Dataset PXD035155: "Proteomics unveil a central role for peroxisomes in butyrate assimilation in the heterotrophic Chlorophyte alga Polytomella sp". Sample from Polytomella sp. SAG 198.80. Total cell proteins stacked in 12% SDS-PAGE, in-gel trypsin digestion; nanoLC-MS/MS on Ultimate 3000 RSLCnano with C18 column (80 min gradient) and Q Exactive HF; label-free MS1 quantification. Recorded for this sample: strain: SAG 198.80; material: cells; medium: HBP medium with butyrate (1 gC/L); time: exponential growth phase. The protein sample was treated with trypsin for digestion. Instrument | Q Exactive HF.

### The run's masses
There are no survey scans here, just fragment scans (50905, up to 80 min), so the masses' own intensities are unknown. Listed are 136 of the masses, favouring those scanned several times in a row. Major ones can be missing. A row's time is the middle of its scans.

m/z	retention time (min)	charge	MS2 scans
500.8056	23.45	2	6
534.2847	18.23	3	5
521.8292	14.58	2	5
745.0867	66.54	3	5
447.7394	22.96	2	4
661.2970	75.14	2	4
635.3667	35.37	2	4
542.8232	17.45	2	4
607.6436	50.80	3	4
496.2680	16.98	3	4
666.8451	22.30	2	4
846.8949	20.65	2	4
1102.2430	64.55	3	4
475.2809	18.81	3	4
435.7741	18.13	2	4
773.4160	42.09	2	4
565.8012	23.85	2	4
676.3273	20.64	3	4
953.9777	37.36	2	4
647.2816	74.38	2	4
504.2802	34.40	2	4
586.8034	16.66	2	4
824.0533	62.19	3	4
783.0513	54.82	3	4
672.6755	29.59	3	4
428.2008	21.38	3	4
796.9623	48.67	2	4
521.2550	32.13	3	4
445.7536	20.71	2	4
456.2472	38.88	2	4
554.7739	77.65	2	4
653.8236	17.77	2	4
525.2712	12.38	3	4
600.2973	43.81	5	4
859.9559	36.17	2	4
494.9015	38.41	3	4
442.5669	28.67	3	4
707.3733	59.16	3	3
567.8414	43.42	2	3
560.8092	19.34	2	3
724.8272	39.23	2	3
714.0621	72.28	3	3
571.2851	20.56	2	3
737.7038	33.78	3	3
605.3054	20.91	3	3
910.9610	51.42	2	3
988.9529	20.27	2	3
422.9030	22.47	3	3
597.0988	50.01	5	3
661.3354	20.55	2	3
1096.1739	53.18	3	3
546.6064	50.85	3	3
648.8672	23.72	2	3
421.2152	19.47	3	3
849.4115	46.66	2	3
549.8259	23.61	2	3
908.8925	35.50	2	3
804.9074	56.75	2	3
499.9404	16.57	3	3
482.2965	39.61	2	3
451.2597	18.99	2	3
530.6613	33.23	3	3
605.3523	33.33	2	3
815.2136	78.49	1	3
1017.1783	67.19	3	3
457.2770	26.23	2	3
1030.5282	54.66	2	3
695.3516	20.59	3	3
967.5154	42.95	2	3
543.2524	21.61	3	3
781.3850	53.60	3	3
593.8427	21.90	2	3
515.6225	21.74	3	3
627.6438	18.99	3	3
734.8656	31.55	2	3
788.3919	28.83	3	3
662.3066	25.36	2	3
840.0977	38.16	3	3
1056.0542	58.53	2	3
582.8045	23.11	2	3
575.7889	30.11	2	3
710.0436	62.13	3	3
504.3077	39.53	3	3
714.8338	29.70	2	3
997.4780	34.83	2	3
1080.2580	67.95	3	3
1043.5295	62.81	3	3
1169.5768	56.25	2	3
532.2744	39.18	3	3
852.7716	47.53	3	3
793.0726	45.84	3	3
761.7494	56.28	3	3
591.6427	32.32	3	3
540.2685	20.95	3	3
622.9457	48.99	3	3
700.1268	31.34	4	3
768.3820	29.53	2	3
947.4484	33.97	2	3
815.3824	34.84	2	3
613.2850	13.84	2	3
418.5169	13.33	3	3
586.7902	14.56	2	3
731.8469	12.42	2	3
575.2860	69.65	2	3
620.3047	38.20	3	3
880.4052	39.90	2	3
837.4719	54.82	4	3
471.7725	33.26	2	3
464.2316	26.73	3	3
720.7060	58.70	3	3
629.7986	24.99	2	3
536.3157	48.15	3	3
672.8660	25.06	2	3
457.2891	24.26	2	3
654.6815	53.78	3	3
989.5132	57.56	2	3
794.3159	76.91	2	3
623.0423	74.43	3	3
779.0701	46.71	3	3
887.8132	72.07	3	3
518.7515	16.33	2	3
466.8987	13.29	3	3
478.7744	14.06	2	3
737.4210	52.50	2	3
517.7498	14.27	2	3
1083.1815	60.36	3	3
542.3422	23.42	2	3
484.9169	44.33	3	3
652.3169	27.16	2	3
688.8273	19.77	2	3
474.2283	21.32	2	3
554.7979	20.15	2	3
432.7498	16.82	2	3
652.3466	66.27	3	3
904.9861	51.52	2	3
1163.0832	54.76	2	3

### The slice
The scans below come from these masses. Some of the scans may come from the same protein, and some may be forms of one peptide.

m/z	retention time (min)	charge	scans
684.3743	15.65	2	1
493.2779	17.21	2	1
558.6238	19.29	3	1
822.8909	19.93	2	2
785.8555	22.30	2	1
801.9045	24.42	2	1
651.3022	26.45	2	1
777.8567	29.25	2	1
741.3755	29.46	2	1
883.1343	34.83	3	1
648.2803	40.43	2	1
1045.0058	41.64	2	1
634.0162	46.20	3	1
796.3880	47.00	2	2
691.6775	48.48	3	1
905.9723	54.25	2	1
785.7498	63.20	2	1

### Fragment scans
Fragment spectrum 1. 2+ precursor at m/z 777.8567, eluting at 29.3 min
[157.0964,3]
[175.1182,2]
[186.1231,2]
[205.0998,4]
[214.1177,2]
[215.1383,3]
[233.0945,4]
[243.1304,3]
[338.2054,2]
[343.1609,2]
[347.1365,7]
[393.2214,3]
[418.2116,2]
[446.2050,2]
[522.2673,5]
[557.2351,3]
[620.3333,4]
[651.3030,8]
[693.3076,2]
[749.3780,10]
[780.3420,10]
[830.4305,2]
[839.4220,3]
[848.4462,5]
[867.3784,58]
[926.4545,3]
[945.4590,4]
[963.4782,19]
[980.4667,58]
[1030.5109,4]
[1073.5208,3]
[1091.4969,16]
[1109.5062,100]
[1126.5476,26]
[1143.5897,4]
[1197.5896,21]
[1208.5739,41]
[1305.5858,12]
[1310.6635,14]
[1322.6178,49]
Interpreted peaks: 175.1182 [y1]; 393.2214 [y3]; 522.2673 [y4]; 651.3030 [y5]; 780.3420 [y6]; 867.3784 [y7]; 980.4667 [y8]; 1109.5062 [y9]; 1208.5739 [y10]; 1322.6178 [y11]; 233.0945 [b2]; 347.1365 [b3]; 446.2050 [b4]; 1091.4969 [y9-H2O]; 1305.5858 [y11-NH3]; 557.2351 [b5-H2O]; 205.0998 [a2]; 418.2116 [a4]; 186.1231 [internal-NV-CO]; 214.1177 [internal-NV]; 343.1609 [internal-NVE]
Sequences that fit:
* TMNVEISEEEFAR [high]
Source protein: dihydroxy-acid dehydratase (PPAR00522_LOCUS10829, A0A7S0YG48, Polytomella parva)

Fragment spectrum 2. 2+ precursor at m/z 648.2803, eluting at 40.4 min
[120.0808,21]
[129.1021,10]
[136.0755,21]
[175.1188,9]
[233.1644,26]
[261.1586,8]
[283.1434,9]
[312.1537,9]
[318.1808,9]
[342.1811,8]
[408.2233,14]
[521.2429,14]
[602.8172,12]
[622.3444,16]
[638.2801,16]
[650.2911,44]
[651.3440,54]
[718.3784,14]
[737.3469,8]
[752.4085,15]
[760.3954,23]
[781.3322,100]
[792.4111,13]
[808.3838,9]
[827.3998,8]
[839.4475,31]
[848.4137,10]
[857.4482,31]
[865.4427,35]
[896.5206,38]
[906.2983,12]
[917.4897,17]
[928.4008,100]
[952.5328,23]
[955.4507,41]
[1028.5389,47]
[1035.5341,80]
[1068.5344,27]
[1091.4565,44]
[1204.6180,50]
Interpreted peaks: 175.1188 [y1]; 650.2911 [y5]; 781.3322 [y6]; 928.4008 [y7]; 1091.4565 [y8]; 120.0808 [immonium F]; 136.0755 [immonium Y]
Sequences that fit:
* GFYFMEMNTR [high]
Source protein: Biotin carboxylase (PPAR00522_LOCUS12095, A0A7S0YER7, Polytomella parva)

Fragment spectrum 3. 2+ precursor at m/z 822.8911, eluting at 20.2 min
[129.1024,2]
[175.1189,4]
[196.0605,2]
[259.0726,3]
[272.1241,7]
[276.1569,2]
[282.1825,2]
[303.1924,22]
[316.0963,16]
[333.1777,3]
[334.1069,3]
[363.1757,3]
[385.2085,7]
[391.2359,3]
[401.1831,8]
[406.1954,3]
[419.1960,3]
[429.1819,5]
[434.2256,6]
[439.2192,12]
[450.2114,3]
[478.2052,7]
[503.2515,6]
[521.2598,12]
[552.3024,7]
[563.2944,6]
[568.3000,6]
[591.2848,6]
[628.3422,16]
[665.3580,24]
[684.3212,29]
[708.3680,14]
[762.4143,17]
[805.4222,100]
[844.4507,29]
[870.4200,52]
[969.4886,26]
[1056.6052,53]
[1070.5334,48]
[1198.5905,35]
Interpreted peaks: 333.1777 [y3]; 434.2256 [y4]; 521.2598 [y5]; 684.3212 [y6]; 870.4200 [y8]; 969.4886 [y9]; 1070.5334 [y10]; 1198.5905 [y11]; 334.1069 [b3]; 129.1024 [y1-H2O]; 503.2515 [y5-H2O]; 591.2848 [y11-NH3++]; 259.0726 [b2-H2O]; 316.0963 [b3-H2O]; 429.1819 [b4-H2O]
Sequences that fit:
* EM(+15.99)GLQTVSVYSTADK [high]
Source protein: Biotin carboxylase (PPAR00522_LOCUS12095, A0A7S0YER7, Polytomella parva)

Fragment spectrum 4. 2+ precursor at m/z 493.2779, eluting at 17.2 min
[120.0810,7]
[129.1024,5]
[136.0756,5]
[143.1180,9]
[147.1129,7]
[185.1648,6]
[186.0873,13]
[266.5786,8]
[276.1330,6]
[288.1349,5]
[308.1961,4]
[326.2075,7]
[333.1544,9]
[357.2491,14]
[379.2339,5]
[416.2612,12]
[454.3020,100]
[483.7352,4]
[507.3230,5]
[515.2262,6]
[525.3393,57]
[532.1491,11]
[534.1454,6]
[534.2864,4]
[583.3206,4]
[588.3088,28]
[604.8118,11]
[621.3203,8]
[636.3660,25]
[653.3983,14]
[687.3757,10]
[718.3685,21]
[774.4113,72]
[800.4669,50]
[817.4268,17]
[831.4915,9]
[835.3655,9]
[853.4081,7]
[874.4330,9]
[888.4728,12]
Interpreted peaks: 147.1129 [y1]; 357.2491 [y3]; 454.3020 [y4]; 525.3393 [y5]; 653.3983 [y6]; 800.4669 [y7]; 186.0873 [b2]; 333.1544 [b3]; 129.1024 [y1-H2O]; 636.3660 [y6-NH3]; 515.2262 [b5-NH3]; 276.1330 [internal-FQ]; 308.1961 [internal-PPL]; 379.2339 [internal-APPL]; 120.0810 [immonium F]
Sequences that fit:
* ANFQAPPLK [high]
Source protein: dihydroxy-acid dehydratase (PPAR00522_LOCUS10829, A0A7S0YG48, Polytomella parva)

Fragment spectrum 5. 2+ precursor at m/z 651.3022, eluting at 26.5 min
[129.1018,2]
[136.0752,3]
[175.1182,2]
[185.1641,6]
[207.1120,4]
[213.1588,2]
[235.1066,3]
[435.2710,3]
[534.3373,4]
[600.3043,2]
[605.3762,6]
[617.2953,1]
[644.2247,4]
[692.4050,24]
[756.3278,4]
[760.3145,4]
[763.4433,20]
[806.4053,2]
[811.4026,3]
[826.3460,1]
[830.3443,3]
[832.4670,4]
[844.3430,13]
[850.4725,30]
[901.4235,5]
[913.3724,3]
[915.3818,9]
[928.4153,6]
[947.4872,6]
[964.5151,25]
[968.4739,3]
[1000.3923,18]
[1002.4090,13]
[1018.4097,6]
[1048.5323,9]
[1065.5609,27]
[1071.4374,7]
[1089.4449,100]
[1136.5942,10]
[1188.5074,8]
Interpreted peaks: 644.2247 [y6]; 844.3430 [y8]; 915.3818 [y9]; 1002.4090 [y10]; 1089.4449 [y11]; 1188.5074 [y12]; 213.1588 [b2]; 1071.4374 [y11-H2O]; 185.1641 [a2]
Sequences that fit:
* LVSSASLGC(+57.02)VTDA and a sodium ion in place of a proton (+21.982 Da), position not fixed by the fragments [fairly high]
Source protein: dihydroxy-acid dehydratase (PPAR00522_LOCUS10829, A0A7S0YG48, Polytomella parva)

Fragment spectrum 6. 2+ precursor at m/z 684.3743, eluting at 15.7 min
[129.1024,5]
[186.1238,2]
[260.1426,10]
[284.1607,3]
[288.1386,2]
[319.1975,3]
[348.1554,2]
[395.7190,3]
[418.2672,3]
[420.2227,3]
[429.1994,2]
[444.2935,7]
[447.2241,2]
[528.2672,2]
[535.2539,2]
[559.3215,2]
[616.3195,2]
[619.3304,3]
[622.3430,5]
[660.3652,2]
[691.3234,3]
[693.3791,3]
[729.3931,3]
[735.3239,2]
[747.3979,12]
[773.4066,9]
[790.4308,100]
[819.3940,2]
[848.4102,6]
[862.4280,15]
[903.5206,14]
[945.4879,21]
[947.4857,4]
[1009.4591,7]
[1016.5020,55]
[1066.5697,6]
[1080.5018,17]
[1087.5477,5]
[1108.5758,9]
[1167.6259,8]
Interpreted peaks: 622.3430 [y6]; 693.3791 [y7]; 790.4308 [y8]; 395.7190 [y8++]; 903.5206 [y9]; 1066.5697 [y10]; 1167.6259 [y11]; 773.4066 [y8-NH3]; 284.1607 [b3-H2O]; 447.2241 [b4-H2O]
Sequences that fit:
* VTTYLPAGGPHVR [high]
Source protein: Biotin carboxylase (PPAR00522_LOCUS12095, A0A7S0YER7, Polytomella parva)

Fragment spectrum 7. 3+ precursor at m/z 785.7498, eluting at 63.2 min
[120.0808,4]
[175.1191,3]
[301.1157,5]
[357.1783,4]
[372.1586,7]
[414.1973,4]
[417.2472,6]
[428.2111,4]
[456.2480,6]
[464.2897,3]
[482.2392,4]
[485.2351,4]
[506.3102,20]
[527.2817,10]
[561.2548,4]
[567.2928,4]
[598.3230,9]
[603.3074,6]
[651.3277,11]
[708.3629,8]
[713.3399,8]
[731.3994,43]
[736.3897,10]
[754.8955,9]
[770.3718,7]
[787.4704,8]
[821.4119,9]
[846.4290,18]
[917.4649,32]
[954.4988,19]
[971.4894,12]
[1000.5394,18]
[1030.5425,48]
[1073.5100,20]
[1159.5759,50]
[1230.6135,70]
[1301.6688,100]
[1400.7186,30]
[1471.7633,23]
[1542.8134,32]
Interpreted peaks: 175.1191 [y1]; 417.2472 [y3]; 603.3074 [y5]; 731.3994 [y6]; 846.4290 [y7]; 917.4649 [y8]; 1030.5425 [y9]; 1159.5759 [y10]; 1230.6135 [y11]; 1301.6688 [y12]; 651.3277 [y12++]; 1400.7186 [y13]; 1471.7633 [y14]; 736.3897 [y14++]; 1542.8134 [y15]; 414.1973 [b4]; 527.2817 [b5]; 598.3230 [b6]; 713.3399 [b7]; 954.4988 [b10]; 301.1157 [internal-N(+0.98)GQ]; 357.1783 [internal-ADVA]; 428.2111 [internal-QLAD]
Sequences that fit:
* LN(+0.98)GQLADVAAVAAELADKADELR selected as M+1 [fairly high]
Source protein: Tetratricopeptide SHNi-TPR domain-containing protein (PPAR00522_LOCUS1157, A0A7S0Y9U9, Polytomella parva)

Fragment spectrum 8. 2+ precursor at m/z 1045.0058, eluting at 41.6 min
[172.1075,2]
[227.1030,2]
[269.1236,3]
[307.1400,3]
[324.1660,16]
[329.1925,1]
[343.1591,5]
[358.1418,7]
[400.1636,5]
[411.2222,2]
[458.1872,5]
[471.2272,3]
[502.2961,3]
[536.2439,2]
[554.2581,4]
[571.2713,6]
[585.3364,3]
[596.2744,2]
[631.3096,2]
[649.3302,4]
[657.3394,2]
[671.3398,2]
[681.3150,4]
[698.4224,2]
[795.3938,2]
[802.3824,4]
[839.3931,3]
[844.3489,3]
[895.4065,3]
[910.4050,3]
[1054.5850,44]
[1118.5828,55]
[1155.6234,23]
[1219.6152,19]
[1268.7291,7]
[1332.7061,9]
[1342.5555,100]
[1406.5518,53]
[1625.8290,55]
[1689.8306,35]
Interpreted peaks: 502.2961 [y6]; 649.3302 [y7]; 1118.5828 [y12]; 1219.6152 [y13]; 1332.7061 [y14]; 1689.8306 [y17]; 269.1236 [b4]; 400.1636 [b5]; 585.3364 [y7-CH4SO]; 1054.5850 [y12-CH4SO]; 1155.6234 [y13-CH4SO]; 358.1418 [internal-MPE]; 471.2272 [internal-PEML]
Sequences that fit:
* GGPGMPEMLTPTSAIM(+15.99)GAGLGK [fairly high]
Source protein: dihydroxy-acid dehydratase (PPAR00522_LOCUS10829, A0A7S0YG48, Polytomella parva)

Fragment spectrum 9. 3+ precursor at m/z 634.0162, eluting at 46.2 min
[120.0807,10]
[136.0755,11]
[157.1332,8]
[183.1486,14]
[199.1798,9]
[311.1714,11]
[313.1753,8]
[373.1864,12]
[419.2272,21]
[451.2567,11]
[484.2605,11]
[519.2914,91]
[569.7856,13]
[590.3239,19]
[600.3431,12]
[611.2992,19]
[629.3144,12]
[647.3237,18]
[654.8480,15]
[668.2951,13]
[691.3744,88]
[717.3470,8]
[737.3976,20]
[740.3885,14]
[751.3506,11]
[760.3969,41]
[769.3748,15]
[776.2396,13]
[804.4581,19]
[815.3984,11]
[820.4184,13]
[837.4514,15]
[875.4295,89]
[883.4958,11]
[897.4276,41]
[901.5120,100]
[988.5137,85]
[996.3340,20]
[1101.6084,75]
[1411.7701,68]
Interpreted peaks: 519.2914 [y4]; 590.3239 [y5]; 691.3744 [y6]; 804.4581 [y7]; 901.5120 [y8]; 451.2567 [y8++]; 629.3144 [b6]; 883.4958 [y8-H2O]; 611.2992 [b6-H2O]; 157.1332 [a2]; 373.1864 [internal-PFQ]; 120.0807 [immonium F]
Sequences that fit:
* ALDETVITGVPITAPFQK [fairly high]
Source protein: Biotin carboxylase (PPAR00522_LOCUS12095, A0A7S0YER7, Polytomella parva)

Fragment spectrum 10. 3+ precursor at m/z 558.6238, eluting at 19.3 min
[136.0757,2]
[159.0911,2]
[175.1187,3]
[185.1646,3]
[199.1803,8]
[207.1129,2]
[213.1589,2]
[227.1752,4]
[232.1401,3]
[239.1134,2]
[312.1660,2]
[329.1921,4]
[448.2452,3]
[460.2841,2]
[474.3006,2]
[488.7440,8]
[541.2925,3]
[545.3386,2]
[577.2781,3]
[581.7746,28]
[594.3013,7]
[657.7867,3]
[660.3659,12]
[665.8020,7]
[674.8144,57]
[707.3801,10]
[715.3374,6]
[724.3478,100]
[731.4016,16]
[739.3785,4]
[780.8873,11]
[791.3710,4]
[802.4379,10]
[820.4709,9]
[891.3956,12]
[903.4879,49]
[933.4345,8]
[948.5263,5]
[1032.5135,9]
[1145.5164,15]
Interpreted peaks: 175.1187 [y1]; 488.7440 [y8++]; 581.7746 [y10++]; 674.8144 [y11++]; 724.3478 [y12++]; 780.8873 [y13++]; 227.1752 [b2]; 1145.5164 [y10-NH3]; 715.3374 [y12-H2O++]; 199.1803 [a2]; 185.1646 [internal-IV-CO]; 213.1589 [internal-IV]; 159.0911 [immonium W]
Sequences that fit:
* LIVWGENREEATTR [high]
Source protein: Biotin carboxylase (PPAR00522_LOCUS12095, A0A7S0YER7, Polytomella parva)

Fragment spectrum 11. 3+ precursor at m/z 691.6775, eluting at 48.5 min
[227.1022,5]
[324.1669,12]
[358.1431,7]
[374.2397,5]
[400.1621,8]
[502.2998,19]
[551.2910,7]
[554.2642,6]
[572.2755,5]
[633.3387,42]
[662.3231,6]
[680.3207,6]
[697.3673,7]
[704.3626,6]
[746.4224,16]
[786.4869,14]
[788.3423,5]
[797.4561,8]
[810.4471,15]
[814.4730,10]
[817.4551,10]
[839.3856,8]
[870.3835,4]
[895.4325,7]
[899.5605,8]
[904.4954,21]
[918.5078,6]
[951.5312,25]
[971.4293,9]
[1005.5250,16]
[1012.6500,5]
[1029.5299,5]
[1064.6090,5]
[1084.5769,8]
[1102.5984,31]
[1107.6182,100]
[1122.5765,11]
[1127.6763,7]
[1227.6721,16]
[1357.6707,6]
Against scan 8, the neutral mass is about 15.99 Da lighter. The peaks in common include that scan's b5 and y6. Moved by the same mass: that scan's y7 to 633.3387, y12 to 1102.5984.
Interpreted peaks: 374.2397 [y4]; 502.2998 [y6]; 633.3387 [y7]; 746.4224 [y8]; 817.4551 [y9]; 904.4954 [y10]; 1005.5250 [y11]; 1102.5984 [y12]; 400.1621 [b5]; 870.3835 [b9]; 971.4293 [b10]; 1084.5769 [y12-H2O]; 358.1431 [internal-MPE]; 572.2755 [internal-PEMLT]
Sequences that fit:
* GGPGMPEMLTPTSAIMGAGLGK [fairly high]
Source protein: dihydroxy-acid dehydratase (PPAR00522_LOCUS10829, A0A7S0YG48, Polytomella parva)

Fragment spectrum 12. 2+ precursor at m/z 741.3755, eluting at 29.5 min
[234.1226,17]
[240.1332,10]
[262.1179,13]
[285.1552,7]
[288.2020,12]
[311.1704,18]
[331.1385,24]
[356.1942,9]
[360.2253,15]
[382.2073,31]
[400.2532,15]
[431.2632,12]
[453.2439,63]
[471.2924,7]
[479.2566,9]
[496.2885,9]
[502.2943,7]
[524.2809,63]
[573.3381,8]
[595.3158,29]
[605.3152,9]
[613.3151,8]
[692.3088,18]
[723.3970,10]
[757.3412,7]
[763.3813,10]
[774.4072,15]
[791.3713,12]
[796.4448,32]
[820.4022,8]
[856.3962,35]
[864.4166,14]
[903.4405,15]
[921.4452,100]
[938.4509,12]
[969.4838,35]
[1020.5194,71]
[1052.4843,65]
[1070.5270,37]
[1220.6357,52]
Interpreted peaks: 605.3152 [y5]; 763.3813 [y7]; 921.4452 [y9]; 1020.5194 [y10]; 1220.6357 [y12]; 262.1179 [b2]; 903.4405 [y9-H2O]; 331.1385 [b3-H2O]; 234.1226 [a2]
Sequences that fit:
* NFSLVGTSADETIK [fairly high]
Source protein: Coiled-coil domain-containing protein 47 (PPAR00522_LOCUS17295, A0A7S0VAS8, Polytomella parva)

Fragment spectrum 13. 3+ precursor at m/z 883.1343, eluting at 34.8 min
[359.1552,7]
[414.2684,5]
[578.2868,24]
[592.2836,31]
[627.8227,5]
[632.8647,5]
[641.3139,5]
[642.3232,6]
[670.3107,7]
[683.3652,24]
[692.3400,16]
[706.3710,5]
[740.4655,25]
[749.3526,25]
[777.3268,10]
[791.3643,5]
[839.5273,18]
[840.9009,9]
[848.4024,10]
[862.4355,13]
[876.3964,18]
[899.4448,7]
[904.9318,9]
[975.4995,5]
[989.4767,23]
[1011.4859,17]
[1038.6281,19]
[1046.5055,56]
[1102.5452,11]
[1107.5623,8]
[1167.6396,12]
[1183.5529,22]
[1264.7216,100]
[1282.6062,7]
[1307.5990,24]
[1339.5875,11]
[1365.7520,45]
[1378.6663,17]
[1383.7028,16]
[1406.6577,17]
Interpreted peaks: 740.4655 [y8]; 839.5273 [y9]; 1038.6281 [y11]; 1264.7216 [y13]; 632.8647 [y13++]; 1365.7520 [y14]; 777.3268 [b8]; 876.3964 [b9]; 989.4767 [b10]; 1046.5055 [b11]; 1183.5529 [b12]; 592.2836 [b12++]; 1282.6062 [b13]; 692.3400 [b14++]; 840.9009 [b17++]; 904.9318 [b18++]; 1011.4859 [b21++]; 1107.5623 [b23-H2O++]; 848.4024 [a9]
Sequences that fit:
* FSGGSHGFVIGHVTPEAQVGGPIGLVK [fairly high]
Source protein: dihydroxy-acid dehydratase (PPAR00522_LOCUS10829, A0A7S0YG48, Polytomella parva)

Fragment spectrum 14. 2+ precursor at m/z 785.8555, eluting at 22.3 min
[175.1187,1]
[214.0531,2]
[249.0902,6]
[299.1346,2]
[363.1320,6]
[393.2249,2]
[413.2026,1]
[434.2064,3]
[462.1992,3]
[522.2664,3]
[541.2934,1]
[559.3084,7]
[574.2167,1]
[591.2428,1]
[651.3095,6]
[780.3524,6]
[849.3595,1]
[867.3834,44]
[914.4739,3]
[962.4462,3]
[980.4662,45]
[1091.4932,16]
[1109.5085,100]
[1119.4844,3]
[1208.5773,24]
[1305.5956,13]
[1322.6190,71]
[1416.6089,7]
Relative to scan 1, the neutral mass is about 16.00 Da heavier. The peaks in common include scan 1's y4, y5, y6, y7, y8, y9, y10 and y11. Moved by the same mass: that scan's b2 to 249.0902, b3 to 363.1320, b4 to 462.1992.
Interpreted peaks: 175.1187 [y1]; 393.2249 [y3]; 522.2664 [y4]; 651.3095 [y5]; 780.3524 [y6]; 867.3834 [y7]; 980.4662 [y8]; 1109.5085 [y9]; 1208.5773 [y10]; 1322.6190 [y11]; 249.0902 [b2]; 363.1320 [b3]; 462.1992 [b4]; 591.2428 [b5]; 1091.4932 [y9-H2O]; 1305.5956 [y11-NH3]; 299.1346 [b3-CH4SO]; 574.2167 [b5-NH3]; 434.2064 [a4]
Sequences that fit:
* TM(+15.99)NVEISEEEFAR [high]
Source protein: dihydroxy-acid dehydratase (PPAR00522_LOCUS10829, A0A7S0YG48, Polytomella parva)

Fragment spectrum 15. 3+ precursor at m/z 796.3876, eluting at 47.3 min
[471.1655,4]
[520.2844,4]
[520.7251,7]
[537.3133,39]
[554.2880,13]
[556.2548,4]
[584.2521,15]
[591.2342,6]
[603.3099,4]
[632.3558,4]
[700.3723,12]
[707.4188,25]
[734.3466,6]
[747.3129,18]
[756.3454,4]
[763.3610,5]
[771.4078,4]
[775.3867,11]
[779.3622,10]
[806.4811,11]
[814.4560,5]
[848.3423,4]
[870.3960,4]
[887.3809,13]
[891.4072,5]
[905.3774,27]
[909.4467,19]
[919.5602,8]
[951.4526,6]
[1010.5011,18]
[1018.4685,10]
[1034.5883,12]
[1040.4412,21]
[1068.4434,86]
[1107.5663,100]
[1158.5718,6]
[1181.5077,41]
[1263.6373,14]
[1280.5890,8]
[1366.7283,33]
Interpreted peaks: 632.3558 [y6]; 1010.5011 [y9]; 1107.5663 [y10]; 554.2880 [y10++]; 471.1655 [b4]; 584.2521 [b5]; 747.3129 [b6]; 905.3774 [b8]; 1068.4434 [b9]; 1181.5077 [b10]; 1280.5890 [b11]; 887.3809 [b8-H2O]; 556.2548 [a5]
Sequences that fit:
* MDSHLYTGYLVPTNYDSLLGK [fairly high]
Source protein: Biotin carboxylase (PPAR00522_LOCUS12095, A0A7S0YER7, Polytomella parva)

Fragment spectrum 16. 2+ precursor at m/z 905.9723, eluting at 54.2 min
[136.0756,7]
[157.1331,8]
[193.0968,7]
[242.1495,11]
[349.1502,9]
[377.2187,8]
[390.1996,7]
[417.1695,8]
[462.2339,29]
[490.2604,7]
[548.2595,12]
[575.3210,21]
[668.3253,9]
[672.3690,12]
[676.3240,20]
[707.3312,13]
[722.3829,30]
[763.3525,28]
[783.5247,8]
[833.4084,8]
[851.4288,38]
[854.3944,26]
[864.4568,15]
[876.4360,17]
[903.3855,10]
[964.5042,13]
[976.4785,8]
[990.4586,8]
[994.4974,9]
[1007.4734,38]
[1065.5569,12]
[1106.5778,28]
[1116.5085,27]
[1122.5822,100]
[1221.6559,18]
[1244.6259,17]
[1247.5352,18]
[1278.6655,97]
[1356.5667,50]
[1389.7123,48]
Interpreted peaks: 462.2339 [y3]; 575.3210 [y4]; 722.3829 [y5]; 851.4288 [y6]; 964.5042 [y7]; 1065.5569 [y8]; 1122.5822 [y9]; 1221.6559 [y10]; 1278.6655 [y11]; 242.1495 [b3]; 833.4084 [y6-H2O]; 1389.7123 [y12-NH3]; 157.1331 [a2]; 349.1502 [internal-GYQ]; 390.1996 [internal-IEF]; 136.0756 [immonium Y]
Sequences that fit:
* AIGYQGVGTIEFLWEK [high]
Source protein: Biotin carboxylase (PPAR00522_LOCUS12095, A0A7S0YER7, Polytomella parva)

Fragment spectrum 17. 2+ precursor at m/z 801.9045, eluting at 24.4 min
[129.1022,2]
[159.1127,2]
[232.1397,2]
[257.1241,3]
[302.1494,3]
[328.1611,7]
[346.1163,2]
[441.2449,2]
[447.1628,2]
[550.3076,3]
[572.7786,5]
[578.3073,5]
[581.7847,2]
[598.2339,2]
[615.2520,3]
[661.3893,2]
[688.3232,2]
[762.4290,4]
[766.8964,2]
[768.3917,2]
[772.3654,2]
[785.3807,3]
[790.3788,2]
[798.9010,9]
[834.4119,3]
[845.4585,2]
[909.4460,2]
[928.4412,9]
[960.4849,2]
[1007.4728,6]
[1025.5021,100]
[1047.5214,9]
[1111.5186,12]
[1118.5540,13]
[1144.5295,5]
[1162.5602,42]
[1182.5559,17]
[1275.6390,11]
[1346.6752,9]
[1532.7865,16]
Interpreted peaks: 1025.5021 [y9]; 1162.5602 [y10]; 581.7847 [y10++]; 1275.6390 [y11]; 1346.6752 [y12]; 257.1241 [b3]; 328.1611 [b4]; 441.2449 [b5]; 578.3073 [b6]; 572.7786 [y10-H2O++]; 550.3076 [a6]
Sequences that fit:
* GAQAIHPGYGFLSER [fairly high]
Source protein: Biotin carboxylase (PPAR00522_LOCUS12095, A0A7S0YER7, Polytomella parva)

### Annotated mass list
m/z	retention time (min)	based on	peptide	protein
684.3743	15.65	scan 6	VTTYLPAGGPHVR	Biotin carboxylase (A0A7S0YER7)
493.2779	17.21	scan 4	ANFQAPPLK	dihydroxy-acid dehydratase (A0A7S0YG48)
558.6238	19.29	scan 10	LIVWGENREEATTR	Biotin carboxylase (A0A7S0YER7)
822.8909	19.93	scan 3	EM(+15.99)GLQTVSVYSTADK	Biotin carboxylase (A0A7S0YER7)
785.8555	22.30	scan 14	TM(+15.99)NVEISEEEFAR	dihydroxy-acid dehydratase (A0A7S0YG48)
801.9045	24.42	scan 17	GAQAIHPGYGFLSER	Biotin carboxylase (A0A7S0YER7)
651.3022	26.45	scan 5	LVSSASLGC(+57.02)VTDA with a sodium ion in place of a proton (+21.982 Da) (unlocalised)	dihydroxy-acid dehydratase (A0A7S0YG48)
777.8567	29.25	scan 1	TMNVEISEEEFAR	dihydroxy-acid dehydratase (A0A7S0YG48)
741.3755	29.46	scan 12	NFSLVGTSADETIK	Coiled-coil domain-containing protein 47 (A0A7S0VAS8)
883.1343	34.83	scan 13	FSGGSHGFVIGHVTPEAQVGGPIGLVK	dihydroxy-acid dehydratase (A0A7S0YG48)
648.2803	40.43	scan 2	GFYFMEMNTR	Biotin carboxylase (A0A7S0YER7)
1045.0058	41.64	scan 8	GGPGMPEMLTPTSAIM(+15.99)GAGLGK	dihydroxy-acid dehydratase (A0A7S0YG48)
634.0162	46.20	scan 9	ALDETVITGVPITAPFQK	Biotin carboxylase (A0A7S0YER7)
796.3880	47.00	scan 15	MDSHLYTGYLVPTNYDSLLGK	Biotin carboxylase (A0A7S0YER7)
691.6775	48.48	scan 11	GGPGMPEMLTPTSAIMGAGLGK	dihydroxy-acid dehydratase (A0A7S0YG48)
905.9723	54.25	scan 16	AIGYQGVGTIEFLWEK	Biotin carboxylase (A0A7S0YER7)
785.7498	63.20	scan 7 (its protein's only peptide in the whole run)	LN(+0.98)GQLADVAAVAAELADKADELR selected as M+1	Tetratricopeptide SHNi-TPR domain-containing protein (A0A7S0Y9U9) (rests on one peptide)

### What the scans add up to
- Scans 1, 4, 5, 8, 11, 13 and 14: 5 peptides of dihydroxy-acid dehydratase (PPAR00522_LOCUS10829, A0A7S0YG48, Polytomella parva). These scans cover residues 484-505, 515-541, 554-566, 569-577 and 589-601 of its 601 residues.
- Scans 2, 3, 6, 9, 10, 15, 16 and 17: 8 peptides of Biotin carboxylase (PPAR00522_LOCUS12095, A0A7S0YER7, Polytomella parva). These scans cover residues 63-77, 114-128, 305-320, 322-331, 394-441 and 445-462 of its 510 residues.